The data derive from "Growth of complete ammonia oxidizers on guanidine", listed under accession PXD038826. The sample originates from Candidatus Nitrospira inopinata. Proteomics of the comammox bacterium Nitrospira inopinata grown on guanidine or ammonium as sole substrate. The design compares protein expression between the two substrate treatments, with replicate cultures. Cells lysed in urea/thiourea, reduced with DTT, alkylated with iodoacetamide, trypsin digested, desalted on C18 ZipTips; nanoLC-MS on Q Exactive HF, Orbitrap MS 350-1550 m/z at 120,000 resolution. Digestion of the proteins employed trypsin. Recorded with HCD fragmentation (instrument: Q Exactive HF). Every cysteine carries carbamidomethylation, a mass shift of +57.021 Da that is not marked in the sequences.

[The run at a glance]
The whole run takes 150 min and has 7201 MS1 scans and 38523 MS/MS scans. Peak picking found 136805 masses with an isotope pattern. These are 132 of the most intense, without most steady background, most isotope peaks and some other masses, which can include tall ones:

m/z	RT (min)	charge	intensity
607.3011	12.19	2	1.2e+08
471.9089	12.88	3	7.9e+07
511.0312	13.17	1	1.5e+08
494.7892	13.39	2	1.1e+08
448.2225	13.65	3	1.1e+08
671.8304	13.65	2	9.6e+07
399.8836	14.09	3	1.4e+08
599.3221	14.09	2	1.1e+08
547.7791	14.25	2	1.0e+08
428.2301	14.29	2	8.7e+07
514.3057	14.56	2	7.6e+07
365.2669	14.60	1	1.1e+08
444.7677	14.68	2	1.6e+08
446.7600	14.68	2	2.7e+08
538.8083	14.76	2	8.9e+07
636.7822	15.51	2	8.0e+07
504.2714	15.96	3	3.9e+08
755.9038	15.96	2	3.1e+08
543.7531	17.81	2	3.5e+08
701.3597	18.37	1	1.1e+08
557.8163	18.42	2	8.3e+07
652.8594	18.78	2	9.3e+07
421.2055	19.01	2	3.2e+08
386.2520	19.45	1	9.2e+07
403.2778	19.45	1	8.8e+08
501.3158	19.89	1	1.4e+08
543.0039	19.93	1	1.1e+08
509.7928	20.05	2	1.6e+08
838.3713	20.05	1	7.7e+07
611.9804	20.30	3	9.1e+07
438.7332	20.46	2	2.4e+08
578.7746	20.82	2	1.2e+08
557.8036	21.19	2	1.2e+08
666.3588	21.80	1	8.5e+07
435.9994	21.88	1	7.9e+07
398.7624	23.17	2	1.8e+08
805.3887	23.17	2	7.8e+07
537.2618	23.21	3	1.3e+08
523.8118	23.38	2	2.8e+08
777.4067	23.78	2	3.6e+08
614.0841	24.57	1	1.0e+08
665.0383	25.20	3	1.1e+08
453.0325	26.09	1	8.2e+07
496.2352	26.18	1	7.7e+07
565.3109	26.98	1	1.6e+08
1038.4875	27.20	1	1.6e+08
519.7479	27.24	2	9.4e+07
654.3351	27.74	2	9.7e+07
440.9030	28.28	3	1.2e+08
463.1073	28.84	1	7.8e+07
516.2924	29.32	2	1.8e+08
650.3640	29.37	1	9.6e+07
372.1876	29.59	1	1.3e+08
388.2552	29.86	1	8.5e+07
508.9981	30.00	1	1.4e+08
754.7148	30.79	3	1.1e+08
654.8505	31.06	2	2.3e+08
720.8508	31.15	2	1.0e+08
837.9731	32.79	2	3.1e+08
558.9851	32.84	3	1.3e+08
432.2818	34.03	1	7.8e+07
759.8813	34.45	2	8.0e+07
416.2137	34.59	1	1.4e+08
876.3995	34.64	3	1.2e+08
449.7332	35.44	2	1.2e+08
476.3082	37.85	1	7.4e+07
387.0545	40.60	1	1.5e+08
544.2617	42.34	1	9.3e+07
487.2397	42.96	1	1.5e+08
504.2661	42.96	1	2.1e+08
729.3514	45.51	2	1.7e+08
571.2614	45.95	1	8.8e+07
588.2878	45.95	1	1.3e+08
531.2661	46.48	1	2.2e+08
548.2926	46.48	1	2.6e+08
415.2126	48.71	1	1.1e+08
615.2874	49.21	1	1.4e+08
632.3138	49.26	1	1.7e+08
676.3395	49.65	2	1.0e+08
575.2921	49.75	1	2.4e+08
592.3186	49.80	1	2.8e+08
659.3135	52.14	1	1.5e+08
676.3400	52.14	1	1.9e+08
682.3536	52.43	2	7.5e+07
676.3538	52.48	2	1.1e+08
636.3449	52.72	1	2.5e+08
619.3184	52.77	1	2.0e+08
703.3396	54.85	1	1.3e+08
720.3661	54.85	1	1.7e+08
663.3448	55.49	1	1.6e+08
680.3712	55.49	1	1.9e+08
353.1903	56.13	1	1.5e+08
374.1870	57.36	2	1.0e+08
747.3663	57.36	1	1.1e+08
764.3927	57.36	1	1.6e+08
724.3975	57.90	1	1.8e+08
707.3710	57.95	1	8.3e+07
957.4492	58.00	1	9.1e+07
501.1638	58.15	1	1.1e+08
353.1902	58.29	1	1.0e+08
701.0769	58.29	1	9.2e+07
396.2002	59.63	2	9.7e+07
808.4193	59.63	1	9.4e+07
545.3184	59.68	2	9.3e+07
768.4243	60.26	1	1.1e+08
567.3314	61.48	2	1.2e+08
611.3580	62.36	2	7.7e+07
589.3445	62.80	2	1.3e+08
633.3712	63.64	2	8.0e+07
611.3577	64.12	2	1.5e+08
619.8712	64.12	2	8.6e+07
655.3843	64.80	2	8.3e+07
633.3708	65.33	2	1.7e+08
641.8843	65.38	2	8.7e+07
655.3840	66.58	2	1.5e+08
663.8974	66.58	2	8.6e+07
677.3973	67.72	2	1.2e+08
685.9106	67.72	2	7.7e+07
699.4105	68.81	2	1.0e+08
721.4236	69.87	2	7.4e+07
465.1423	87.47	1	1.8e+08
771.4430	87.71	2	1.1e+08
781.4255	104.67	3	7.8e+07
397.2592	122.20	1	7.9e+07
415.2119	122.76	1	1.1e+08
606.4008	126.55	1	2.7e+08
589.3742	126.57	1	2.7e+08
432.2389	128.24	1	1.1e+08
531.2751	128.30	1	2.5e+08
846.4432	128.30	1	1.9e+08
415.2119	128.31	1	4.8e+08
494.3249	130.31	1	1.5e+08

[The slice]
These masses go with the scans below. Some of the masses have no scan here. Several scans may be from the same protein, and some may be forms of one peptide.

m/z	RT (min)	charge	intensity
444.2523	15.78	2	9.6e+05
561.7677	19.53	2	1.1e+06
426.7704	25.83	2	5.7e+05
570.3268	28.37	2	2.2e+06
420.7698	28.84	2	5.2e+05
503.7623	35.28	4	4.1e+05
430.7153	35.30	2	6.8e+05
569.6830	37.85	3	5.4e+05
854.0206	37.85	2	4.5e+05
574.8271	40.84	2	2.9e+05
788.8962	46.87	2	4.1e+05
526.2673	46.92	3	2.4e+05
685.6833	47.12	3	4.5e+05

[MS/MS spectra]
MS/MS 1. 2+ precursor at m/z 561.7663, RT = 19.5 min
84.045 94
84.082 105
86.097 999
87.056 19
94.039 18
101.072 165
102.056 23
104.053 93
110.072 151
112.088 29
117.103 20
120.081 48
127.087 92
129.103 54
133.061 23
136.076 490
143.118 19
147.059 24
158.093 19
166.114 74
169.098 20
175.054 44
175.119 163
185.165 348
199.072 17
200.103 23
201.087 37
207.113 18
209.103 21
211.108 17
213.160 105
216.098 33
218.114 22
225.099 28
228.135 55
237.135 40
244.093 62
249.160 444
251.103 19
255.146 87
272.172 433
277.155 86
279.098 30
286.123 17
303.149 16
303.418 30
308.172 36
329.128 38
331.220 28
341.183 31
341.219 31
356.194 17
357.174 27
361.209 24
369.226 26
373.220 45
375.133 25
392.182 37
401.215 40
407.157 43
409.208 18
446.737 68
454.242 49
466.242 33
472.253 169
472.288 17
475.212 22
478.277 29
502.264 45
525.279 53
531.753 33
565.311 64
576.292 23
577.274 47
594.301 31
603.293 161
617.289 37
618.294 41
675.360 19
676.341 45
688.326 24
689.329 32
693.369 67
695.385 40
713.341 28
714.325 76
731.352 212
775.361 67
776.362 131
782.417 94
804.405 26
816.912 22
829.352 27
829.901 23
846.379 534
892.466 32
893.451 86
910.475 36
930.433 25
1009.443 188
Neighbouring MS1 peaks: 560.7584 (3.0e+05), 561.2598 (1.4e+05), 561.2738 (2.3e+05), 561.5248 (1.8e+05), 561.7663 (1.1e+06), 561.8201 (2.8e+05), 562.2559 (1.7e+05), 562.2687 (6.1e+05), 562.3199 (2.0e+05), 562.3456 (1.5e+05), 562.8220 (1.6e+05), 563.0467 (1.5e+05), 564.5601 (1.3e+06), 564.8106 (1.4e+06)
Call: IYDQMAEPR, probability 99%
Ions assigned:
- Imm-L/I, 86.097
- y7, 846.379
- Imm-Y, 136.076
- a2, 249.160
- y2, 272.172
- y6, 731.352
- y8, 1009.443
- y4, 472.253
- Imm-Q, 101.072
- y1, 175.119
- y5, 603.293
- Imm-E-H2O, 84.045
- Imm-M, 104.053
- y2-NH3, 255.146
- b2, 277.155
- y6-NH3, 714.325
- DQ internal, 244.093
- y4-H2O, 454.242
- YDQ internal, 407.157
- y3, 401.215
- AE internal, 201.087
- b3, 392.182
- DQ-CO internal, 216.098
- YD internal, 279.098
- Imm-R-NH3, 112.088
- y6-H2O, 713.341
- y6-H2O²⁺, 357.174
- y7-NH3, 829.352
- DQM internal, 375.133
- Imm-E, 102.056
- y1-NH3, 158.093
- YD-CO internal, 251.103

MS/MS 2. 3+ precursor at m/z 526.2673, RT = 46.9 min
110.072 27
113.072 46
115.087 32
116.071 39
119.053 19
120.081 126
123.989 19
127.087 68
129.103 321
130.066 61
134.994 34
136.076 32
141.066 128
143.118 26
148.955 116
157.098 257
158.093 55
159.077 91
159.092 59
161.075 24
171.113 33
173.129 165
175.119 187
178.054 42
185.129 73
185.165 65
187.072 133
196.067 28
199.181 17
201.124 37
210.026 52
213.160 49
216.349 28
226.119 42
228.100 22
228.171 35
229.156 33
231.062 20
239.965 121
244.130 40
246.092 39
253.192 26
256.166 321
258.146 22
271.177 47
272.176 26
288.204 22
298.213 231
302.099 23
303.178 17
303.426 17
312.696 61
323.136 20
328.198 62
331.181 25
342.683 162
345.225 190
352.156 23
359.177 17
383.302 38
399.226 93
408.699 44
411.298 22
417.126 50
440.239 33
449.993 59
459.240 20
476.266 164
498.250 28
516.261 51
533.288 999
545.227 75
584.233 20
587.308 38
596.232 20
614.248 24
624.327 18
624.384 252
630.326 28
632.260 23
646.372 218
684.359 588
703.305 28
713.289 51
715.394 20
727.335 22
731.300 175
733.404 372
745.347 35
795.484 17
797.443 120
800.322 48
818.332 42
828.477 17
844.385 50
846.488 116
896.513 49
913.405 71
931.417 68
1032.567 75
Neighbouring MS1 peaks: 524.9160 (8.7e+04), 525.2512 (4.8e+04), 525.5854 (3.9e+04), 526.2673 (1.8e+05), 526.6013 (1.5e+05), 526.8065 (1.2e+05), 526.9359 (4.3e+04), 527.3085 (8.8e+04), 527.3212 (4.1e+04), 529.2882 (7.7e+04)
Call: ADDDKWISIGMGLR, probability 99%
Ions assigned:
- y5, 533.288
- y7, 733.404
- y6, 646.372
- y3, 345.225
- y1, 175.119
- b6, 731.300
- IS-CO internal, 173.129
- y4, 476.266
- b2, 187.072
- y8, 846.488
- a2, 159.077
- y9, 1032.567
- b5, 545.227
- b8-H2O, 913.405
- b8, 931.417
- y3-NH3, 328.198
- Imm-W, 159.092
- y1-NH3, 158.093
- b6-H2O, 713.289
- y5-NH3, 516.261
- b7, 844.385
- b4, 417.126
- y2-NH3, 271.177
- DK internal, 244.130
- GMG internal, 246.092
- IS internal, 201.124
- IG internal, 171.113
- a6, 703.305
- IG-CO internal, 143.118
- b3, 302.099
- y2, 288.204
- SIG internal, 258.146
- y7-H2O, 715.394
- y4-NH3, 459.240
- DD internal, 231.062
- y8-H2O, 828.477
- IGMG internal, 359.177

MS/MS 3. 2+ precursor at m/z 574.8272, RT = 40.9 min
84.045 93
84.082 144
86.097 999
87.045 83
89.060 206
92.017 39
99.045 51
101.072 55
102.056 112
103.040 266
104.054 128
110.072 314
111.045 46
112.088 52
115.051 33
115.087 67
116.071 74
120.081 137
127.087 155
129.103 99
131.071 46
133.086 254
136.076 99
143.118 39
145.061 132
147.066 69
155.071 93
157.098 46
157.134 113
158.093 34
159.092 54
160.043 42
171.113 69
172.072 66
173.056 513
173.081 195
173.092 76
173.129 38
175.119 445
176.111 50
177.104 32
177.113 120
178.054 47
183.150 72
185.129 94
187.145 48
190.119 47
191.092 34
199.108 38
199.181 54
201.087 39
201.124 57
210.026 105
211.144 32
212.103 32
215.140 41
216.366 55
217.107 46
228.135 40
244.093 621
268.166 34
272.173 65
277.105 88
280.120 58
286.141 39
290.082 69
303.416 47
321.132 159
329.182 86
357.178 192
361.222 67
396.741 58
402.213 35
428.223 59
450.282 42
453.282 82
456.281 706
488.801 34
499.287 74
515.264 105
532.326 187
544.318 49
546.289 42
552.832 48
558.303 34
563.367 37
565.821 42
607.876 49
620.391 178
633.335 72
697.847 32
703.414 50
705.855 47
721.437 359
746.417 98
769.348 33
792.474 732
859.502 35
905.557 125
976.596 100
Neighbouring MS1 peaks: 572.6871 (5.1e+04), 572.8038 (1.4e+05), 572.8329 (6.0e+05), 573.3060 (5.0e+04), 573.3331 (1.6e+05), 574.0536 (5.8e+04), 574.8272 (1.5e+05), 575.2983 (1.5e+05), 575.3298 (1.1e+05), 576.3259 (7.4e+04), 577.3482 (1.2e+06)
Call: [Carbamyl]-EAIATGLFKR, probability 90%
Ions assigned:
- Imm-L/I, 86.097
- y7, 792.474
- b2, 244.093
- b1, 173.056
- y1, 175.119
- y6, 721.437
- b3, 357.178
- y5, 620.391
- Imm-K-NH3, 84.082
- Imm-F, 120.081
- a1, 145.061
- y8, 905.557
- AI-CO internal, 157.134
- Imm-E, 102.056
- y9, 976.596
- AI internal, 185.129
- Imm-E-H2O, 84.045
- a3, 329.182
- y8²⁺, 453.282
- AT internal, 173.092
- GL internal, 171.113
- y6²⁺, 361.222
- y7²⁺, 396.741
- Imm-R-NH3, 112.088
- y3, 450.282
- parent-H2O²⁺, 565.821
- GL-CO internal, 143.118
- y4, 563.367
- y9²⁺, 488.801
- y1-NH3, 158.093

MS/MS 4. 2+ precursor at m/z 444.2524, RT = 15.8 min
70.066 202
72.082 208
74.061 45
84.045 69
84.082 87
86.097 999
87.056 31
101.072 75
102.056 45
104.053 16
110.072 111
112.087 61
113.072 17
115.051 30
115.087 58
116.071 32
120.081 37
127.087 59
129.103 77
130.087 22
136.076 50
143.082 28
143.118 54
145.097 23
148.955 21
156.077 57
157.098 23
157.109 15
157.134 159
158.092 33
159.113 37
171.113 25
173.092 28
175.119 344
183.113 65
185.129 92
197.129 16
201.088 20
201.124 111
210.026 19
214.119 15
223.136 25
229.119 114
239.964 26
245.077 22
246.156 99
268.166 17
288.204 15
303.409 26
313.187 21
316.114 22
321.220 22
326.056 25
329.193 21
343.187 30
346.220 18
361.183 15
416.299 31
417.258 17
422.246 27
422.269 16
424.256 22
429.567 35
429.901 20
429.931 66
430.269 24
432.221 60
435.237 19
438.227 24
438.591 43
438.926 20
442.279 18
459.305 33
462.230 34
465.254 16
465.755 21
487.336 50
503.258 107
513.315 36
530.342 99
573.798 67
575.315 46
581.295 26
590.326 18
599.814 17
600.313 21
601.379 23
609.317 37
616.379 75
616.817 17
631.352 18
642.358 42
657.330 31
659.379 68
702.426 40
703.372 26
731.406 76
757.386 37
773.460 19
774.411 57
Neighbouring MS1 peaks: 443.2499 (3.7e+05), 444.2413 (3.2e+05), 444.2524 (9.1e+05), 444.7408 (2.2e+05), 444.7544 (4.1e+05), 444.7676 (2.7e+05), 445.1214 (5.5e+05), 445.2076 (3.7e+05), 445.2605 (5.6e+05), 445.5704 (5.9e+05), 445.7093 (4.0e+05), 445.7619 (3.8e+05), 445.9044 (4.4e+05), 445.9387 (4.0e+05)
Call: LAQLTDAR, probability 99%
Ions assigned:
- Imm-L/I, 86.097
- y1, 175.119
- a2, 157.134
- y2, 246.156
- b2, 185.129
- Imm-Q, 101.072
- Imm-Q-NH3, 84.045
- Imm-R-NH3, 112.087
- y7, 774.411
- y5, 575.315
- Imm-T, 74.061
- y7-NH3, 757.386
- y4, 462.230
- y1-NH3, 158.092
- y6-H2O²⁺, 343.187
- y6, 703.372
- b3, 313.187
- y3, 361.183
- y1-H2O, 157.109

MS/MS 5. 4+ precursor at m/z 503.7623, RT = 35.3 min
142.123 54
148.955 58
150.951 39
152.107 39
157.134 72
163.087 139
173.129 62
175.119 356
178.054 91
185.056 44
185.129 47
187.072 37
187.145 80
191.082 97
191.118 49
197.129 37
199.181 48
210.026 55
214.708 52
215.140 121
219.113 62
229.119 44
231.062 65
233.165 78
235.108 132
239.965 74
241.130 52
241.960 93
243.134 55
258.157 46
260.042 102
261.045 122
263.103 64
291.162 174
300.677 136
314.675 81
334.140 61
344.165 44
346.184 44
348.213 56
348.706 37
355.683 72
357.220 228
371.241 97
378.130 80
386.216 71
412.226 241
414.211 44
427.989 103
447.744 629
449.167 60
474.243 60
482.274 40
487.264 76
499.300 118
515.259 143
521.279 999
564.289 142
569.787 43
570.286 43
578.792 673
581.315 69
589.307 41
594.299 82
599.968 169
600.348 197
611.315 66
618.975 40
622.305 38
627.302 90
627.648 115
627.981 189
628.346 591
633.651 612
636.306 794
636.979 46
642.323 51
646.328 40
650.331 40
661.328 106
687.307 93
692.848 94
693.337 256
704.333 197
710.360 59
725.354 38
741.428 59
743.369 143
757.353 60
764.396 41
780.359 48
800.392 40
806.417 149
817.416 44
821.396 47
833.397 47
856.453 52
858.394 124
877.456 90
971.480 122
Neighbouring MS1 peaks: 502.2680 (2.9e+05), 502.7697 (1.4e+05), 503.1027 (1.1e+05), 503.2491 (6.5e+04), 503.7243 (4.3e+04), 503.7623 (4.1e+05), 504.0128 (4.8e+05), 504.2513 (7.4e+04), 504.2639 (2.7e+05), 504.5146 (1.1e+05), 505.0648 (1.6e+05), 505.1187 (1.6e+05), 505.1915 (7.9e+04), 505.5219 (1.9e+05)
Call: LTRQELDDFALESYRR, probability 99%
Ions assigned:
- y8²⁺, 521.279
- y10²⁺, 636.306
- y9²⁺, 578.792
- y7²⁺, 447.744
- y15³⁺, 633.651
- b5, 628.346
- y1, 175.119
- y5-NH3, 693.337
- y6²⁺, 412.226
- a5, 600.348
- y4²⁺, 291.162
- y14³⁺, 599.968
- y6-NH3, 806.417
- TRQE internal, 515.259
- y4-NH3, 564.289
- DF-CO internal, 235.108
- b8, 971.480
- b2, 215.140
- b4, 499.300
- b3, 371.241
- y11²⁺, 692.848
- y7-NH3, 877.456
- y10-H2O²⁺, 627.302
- b5²⁺, 314.675
- a2, 187.145
- DDF internal, 378.130
- y5²⁺, 355.683
- AL-CO internal, 157.134
- TRQ internal, 386.216
- y4, 581.315
- b5-NH3, 611.315
- DD internal, 231.062
- DF internal, 263.103
- FA internal, 219.113
- DFA internal, 334.140
- DDFA internal, 449.167
- b6, 741.428
- y5, 710.360
- EL internal, 243.134
- b7, 856.453
- FA-CO internal, 191.118
- AL internal, 185.129
- y13²⁺, 821.396
- TR internal, 258.157
- RQE internal, 414.211
- LD internal, 229.119
- y9-H2O²⁺ iso1, 570.286
- y9-H2O²⁺, 569.787
- b4-NH3, 482.274
- b2-H2O, 197.129

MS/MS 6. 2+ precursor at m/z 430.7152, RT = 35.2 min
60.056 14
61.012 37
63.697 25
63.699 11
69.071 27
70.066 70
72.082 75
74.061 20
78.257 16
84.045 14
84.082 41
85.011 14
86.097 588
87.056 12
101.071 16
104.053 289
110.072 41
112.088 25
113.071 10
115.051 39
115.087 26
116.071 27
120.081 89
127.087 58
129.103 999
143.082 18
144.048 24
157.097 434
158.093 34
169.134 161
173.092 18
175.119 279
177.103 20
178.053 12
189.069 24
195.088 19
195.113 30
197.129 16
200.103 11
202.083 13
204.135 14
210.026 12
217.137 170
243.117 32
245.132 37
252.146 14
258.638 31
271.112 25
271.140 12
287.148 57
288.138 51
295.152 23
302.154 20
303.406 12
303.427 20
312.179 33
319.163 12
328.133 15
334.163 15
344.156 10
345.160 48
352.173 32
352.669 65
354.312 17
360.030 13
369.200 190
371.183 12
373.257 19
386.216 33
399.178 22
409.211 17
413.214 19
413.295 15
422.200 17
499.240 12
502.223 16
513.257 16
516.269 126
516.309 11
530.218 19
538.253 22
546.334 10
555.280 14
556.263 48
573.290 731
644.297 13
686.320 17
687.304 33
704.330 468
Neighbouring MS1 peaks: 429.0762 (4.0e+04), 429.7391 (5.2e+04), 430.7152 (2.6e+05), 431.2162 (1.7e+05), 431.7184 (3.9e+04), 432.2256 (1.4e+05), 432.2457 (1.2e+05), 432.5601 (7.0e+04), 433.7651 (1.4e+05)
Call: [Carbamyl]-IMGFGHR, probability 80% / [Carbamyl]-LMGFGHR, probability 5% / another sequence or form, probability 15%
Ions assigned for the leading candidate:
- a1, 129.103
- y5, 573.290
- Imm-L/I, 86.097
- y6, 704.330
- b1, 157.097
- Imm-M, 104.053
- y1, 175.119
- y3, 369.200
- y4, 516.269
- Imm-F, 120.081
- y6²⁺, 352.669
- y5²⁺, 287.148
- b2, 288.138
- b3, 345.160
- y5-NH3, 556.263
- Imm-H, 110.072
- y1-NH3, 158.093
- y6-NH3, 687.304
- y2, 312.179
- y3-NH3, 352.173
- y4²⁺, 258.638
- Imm-R-NH3, 112.088
- MG internal, 189.069
- y2-NH3, 295.152
- GFGH internal, 399.178
- GH internal, 195.088
- parent-NH3²⁺, 422.200
- y4-NH3, 499.240
- y6-NH3²⁺, 344.156

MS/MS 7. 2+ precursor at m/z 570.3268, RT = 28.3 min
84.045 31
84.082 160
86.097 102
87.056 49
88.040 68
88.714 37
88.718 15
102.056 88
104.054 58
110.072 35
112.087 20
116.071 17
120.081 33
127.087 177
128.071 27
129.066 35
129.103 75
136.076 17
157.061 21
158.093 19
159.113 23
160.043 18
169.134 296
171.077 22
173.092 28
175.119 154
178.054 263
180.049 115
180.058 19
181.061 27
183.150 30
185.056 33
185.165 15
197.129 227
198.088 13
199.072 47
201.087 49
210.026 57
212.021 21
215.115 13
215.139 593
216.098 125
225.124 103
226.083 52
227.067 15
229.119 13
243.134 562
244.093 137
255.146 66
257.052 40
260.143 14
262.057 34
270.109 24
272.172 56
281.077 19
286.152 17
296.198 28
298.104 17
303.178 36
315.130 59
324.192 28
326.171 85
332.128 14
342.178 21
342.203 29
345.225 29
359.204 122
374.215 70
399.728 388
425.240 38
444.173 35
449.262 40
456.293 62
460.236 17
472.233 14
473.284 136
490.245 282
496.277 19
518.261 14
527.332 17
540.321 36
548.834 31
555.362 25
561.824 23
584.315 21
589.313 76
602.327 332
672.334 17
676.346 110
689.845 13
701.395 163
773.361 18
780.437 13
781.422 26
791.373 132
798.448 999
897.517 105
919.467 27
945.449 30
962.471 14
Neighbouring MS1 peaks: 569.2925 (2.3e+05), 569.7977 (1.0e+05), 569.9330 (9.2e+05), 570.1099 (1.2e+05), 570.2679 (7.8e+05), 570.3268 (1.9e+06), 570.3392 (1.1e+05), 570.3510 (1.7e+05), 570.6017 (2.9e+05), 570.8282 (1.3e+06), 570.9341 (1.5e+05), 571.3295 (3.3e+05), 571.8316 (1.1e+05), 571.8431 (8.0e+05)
Call: EIVPVEVAQR, probability 99%
Ions assigned:
- y7, 798.448
- a2, 215.139
- b2, 243.134
- y7²⁺, 399.728
- y5, 602.327
- VP-CO internal, 169.134
- VP internal, 197.129
- y6, 701.395
- y1, 175.119
- y4, 473.284
- y8, 897.517
- b2-H2O, 225.124
- Imm-L/I, 86.097
- a1, 102.056
- PVE internal, 326.171
- y3, 374.215
- y8²⁺, 449.262
- VPVE internal, 425.240
- y2, 303.178
- Imm-E-H2O, 84.045
- b3, 342.203
- VPV internal, 296.198
- b3-H2O, 324.192
- y7-NH3, 781.422
- y5-H2O, 584.315
- Imm-R-NH3, 112.087
- y1-NH3, 158.093
- PVEVA internal, 496.277
- y2-NH3, 286.152
- VE internal, 229.119
- y7-H2O, 780.437

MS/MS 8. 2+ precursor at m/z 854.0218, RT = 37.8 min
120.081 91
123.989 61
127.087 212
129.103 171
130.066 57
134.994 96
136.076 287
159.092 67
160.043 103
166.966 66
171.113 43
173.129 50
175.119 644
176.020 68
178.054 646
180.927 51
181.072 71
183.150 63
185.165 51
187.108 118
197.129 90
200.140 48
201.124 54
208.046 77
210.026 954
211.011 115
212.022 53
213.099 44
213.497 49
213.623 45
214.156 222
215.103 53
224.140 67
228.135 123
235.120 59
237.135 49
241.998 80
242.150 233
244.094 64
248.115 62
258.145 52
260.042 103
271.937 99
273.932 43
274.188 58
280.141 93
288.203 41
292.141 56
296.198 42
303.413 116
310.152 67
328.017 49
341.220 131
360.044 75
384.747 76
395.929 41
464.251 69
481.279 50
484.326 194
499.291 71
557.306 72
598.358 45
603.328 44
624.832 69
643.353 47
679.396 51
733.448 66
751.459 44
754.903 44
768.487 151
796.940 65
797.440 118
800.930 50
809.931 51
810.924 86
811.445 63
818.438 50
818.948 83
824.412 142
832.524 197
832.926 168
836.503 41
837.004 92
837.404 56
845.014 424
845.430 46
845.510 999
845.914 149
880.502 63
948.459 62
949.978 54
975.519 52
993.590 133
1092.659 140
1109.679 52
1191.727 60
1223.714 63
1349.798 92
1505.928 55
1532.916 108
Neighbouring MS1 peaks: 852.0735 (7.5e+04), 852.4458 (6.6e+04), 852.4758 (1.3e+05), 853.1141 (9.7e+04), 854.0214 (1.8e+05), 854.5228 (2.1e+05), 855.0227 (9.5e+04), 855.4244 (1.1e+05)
Call: QLVSAVVLEQRPLVR, probability 99%
Ions assigned:
- parent-NH3²⁺, 845.510
- y1, 175.119
- parent-H2O²⁺, 845.014
- b2, 242.150
- a2, 214.156
- y4, 484.326
- y6, 768.487
- y9-NH3, 1092.659
- y8-NH3, 993.590
- b3, 341.220
- b14, 1532.916
- y12-NH3, 1349.798
- b5, 499.291
- b2-H2O, 224.140
- y13²⁺, 733.448
- b11, 1223.714
- y7-NH3, 880.502
- y10-NH3, 1191.727
- y2, 274.188
- y9, 1109.679
- VSA internal, 258.145
- b5-H2O, 481.279
- b6, 598.358
- y6-NH3, 751.459

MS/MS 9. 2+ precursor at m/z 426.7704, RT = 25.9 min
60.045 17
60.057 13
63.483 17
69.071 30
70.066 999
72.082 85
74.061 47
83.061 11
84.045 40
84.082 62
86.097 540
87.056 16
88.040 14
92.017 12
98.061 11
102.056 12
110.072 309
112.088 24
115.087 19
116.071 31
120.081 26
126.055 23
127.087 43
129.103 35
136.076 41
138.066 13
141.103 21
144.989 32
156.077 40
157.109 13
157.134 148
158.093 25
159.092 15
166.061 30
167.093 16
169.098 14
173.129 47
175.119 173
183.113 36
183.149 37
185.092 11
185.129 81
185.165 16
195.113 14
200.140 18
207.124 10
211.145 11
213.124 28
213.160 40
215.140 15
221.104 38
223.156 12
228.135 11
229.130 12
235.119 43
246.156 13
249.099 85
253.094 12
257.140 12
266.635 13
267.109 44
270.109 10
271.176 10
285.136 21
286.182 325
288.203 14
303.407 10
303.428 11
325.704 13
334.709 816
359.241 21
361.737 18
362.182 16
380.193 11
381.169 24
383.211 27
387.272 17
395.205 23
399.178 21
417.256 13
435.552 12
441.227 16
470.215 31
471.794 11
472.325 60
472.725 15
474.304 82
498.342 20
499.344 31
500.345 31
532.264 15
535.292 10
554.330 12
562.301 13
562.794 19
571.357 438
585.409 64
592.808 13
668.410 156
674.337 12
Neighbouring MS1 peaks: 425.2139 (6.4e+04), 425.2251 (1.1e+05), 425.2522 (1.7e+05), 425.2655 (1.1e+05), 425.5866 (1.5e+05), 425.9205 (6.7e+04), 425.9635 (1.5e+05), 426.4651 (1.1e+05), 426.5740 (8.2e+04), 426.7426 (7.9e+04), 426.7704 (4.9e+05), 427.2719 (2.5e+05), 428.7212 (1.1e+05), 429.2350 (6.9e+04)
Call: LAPPSVLR, probability 95%
Ions assigned:
- Imm-P, 70.066
- y6²⁺, 334.709
- Imm-L/I, 86.097
- y5, 571.357
- y5²⁺, 286.182
- y1, 175.119
- y6, 668.410
- a2, 157.134
- Imm-V, 72.082
- y4, 474.304
- b2, 185.129
- VL internal, 213.160
- y1-NH3, 158.093
- Imm-R-NH3, 112.088
- AP-CO internal, 141.103
- Imm-S, 60.045
- y3, 387.272
- VL-CO internal, 185.165
- y2, 288.203
- PP internal, 195.113
- AP internal, 169.098
- y1-H2O, 157.109
- y6-H2O²⁺, 325.704
- y5-NH3, 554.330
- PS internal, 185.092
- y2-NH3, 271.176

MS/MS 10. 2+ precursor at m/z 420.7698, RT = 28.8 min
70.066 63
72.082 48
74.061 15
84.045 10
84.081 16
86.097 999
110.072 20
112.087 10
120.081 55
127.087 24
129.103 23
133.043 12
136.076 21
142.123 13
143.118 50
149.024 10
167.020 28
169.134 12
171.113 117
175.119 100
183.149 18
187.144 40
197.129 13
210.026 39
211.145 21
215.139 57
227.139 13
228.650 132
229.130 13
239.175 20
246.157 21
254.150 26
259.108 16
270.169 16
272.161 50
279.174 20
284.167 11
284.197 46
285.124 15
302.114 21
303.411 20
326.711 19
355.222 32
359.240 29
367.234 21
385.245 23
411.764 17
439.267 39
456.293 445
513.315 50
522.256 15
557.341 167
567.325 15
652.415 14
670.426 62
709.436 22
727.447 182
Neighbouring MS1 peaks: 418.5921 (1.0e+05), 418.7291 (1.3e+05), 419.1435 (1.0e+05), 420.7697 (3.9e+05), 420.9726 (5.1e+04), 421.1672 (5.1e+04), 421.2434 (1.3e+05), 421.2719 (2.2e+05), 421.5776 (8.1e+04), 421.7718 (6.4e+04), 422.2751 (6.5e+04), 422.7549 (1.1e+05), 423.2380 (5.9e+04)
Call: LGLTPLAR, probability 99%
Ions assigned:
- Imm-L/I, 86.097
- y4, 456.293
- y7, 727.447
- y5, 557.341
- y4²⁺, 228.650
- b2, 171.113
- y1, 175.119
- Imm-P, 70.066
- y6, 670.426
- LT internal, 215.139
- a2, 143.118
- GLT internal, 272.161
- b3, 284.197
- LT-CO internal, 187.144
- y4-NH3, 439.267
- y7-H2O²⁺, 355.222
- y3, 359.240
- GLT-H2O internal, 254.150
- b4, 385.245
- y7-H2O, 709.436
- y2, 246.157
- b4-H2O, 367.234
- PL internal, 211.145
- y5²⁺, 279.174
- y6-H2O²⁺, 326.711
- PL-CO internal, 183.149
- parent-H2O²⁺, 411.764
- y5-H2O²⁺, 270.169
- Imm-T, 74.061
- y6-H2O, 652.415
- LT-H2O internal, 197.129
- y2-NH3, 229.130
- Imm-R-NH3, 112.087

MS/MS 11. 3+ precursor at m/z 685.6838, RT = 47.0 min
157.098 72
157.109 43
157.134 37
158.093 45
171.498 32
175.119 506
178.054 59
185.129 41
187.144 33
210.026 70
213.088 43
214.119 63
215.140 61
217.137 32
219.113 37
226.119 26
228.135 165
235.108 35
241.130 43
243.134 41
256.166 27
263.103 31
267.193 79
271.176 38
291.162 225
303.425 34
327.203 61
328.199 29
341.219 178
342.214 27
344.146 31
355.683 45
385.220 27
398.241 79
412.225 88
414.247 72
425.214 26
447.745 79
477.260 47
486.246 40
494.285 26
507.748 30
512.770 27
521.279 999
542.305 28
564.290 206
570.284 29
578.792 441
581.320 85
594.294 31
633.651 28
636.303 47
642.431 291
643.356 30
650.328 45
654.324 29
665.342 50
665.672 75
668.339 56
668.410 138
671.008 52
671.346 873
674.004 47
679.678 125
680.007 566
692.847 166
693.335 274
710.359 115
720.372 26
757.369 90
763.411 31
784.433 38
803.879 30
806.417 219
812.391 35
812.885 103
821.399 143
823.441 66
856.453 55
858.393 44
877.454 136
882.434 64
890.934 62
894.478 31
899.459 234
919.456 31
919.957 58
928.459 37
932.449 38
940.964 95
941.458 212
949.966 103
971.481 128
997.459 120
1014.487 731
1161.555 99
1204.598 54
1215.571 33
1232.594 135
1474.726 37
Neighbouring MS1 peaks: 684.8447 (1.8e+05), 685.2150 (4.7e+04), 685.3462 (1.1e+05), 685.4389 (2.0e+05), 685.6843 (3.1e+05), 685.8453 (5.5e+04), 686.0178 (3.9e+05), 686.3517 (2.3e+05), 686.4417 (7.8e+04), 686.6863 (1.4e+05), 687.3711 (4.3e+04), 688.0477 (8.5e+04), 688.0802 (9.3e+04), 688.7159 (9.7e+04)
Call: [Carbamyl]-LTRQELDDFALESYRR, probability 50% / another sequence or form, probability 50%
Ions assigned:
- y8²⁺, 521.279
- b5, 671.346
- b8, 1014.487
- parent-NH3³⁺, 680.007
- y1, 175.119
- y9²⁺, 578.792
- y5-NH3, 693.335
- b7, 899.459
- y4²⁺, 291.162
- y6-NH3, 806.417
- y15-NH3²⁺, 941.458
- y4-NH3, 564.290
- y11²⁺, 692.847
- y13²⁺, 821.399
- y7-NH3, 877.454
- b10, 1232.594
- parent-H2O³⁺, 679.678
- b8-NH3, 997.459
- y5, 710.359
- y15²⁺, 949.966
- y13-NH3²⁺, 812.885
- b9, 1161.555
- b15²⁺, 940.964
- y12²⁺, 757.369
- y6²⁺, 412.225
- y4, 581.320
- y7²⁺, 447.745
- b3, 414.247
- b1, 157.098
- y6, 823.441
- b7-NH3, 882.434
- y14-NH3²⁺, 890.934
- EL-CO internal, 215.140
- a10, 1204.598
- y3-NH3, 477.260
- y10²⁺, 636.303
- y1-NH3, 158.093
- y5²⁺, 355.683
- y1-H2O, 157.109
- AL internal, 185.129
- EL internal, 243.134
- b6, 784.433
- b15-NH3²⁺, 932.449
- FA internal, 219.113
- b12, 1474.726
- AL-CO internal, 157.134
- DF-CO internal, 235.108
- y13-H2O²⁺, 812.391
- b10-NH3, 1215.571
- LDD internal, 344.146
- y7, 894.478
- DF internal, 263.103
- a5, 643.356
- b8²⁺, 507.748
- y9-NH3²⁺, 570.284
- b5-NH3, 654.324
- y15³⁺, 633.651
- b4, 542.305
- y8-NH3²⁺, 512.770
- y3, 494.285

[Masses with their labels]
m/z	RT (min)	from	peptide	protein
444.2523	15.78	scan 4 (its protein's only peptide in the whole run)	LAQLTDAR	Putative Universal stress protein (A0A0S4KMJ7) (rests on one peptide)
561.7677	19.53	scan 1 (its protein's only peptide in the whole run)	IYDQMAEPR	nuoB (rests on one peptide)
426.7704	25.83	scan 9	LAPPSVLR	Uncharacterized protein (A0A0S4KS81)
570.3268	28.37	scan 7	EIVPVEVAQR	atoB
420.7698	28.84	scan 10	LGLTPLAR	atoB
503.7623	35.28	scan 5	LTRQELDDFALESYRR	atoB
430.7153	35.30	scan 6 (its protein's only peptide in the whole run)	[Carbamyl]-IMGFGHR (I or L uncertain)	prpC (rests on one peptide)
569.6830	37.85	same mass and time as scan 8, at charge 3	QLVSAVVLEQRPLVR	Uncharacterized protein (A0A0S4KS81)
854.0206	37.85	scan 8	QLVSAVVLEQRPLVR	Uncharacterized protein (A0A0S4KS81)
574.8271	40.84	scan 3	[Carbamyl]-EAIATGLFKR	atoB
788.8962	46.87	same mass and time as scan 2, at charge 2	ADDDKWISIGMGLR	Short chain amide porin (A0A0S4KUZ2)
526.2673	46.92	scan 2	ADDDKWISIGMGLR	Short chain amide porin (A0A0S4KUZ2)
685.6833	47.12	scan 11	[Carbamyl]-LTRQELDDFALESYRR (only a guess)	atoB, if the peptide is right

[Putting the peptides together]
- Scans 3, 5, 7 and 10: 4 peptides of Acetyl-CoA acetyltransferase (atoB, A0A0S4KN93, Candidatus Nitrospira). These scans cover residues 175-190, 193-212 and 272-279 of its 398 residues. Scan 11 may belong here too.
- Scans 8 and 9: 2 peptides of Uncharacterized protein (NITINOP_1913, A0A0S4KS81, Candidatus Nitrospira). These scans cover residues 73-80 and 187-201 of its 221 residues.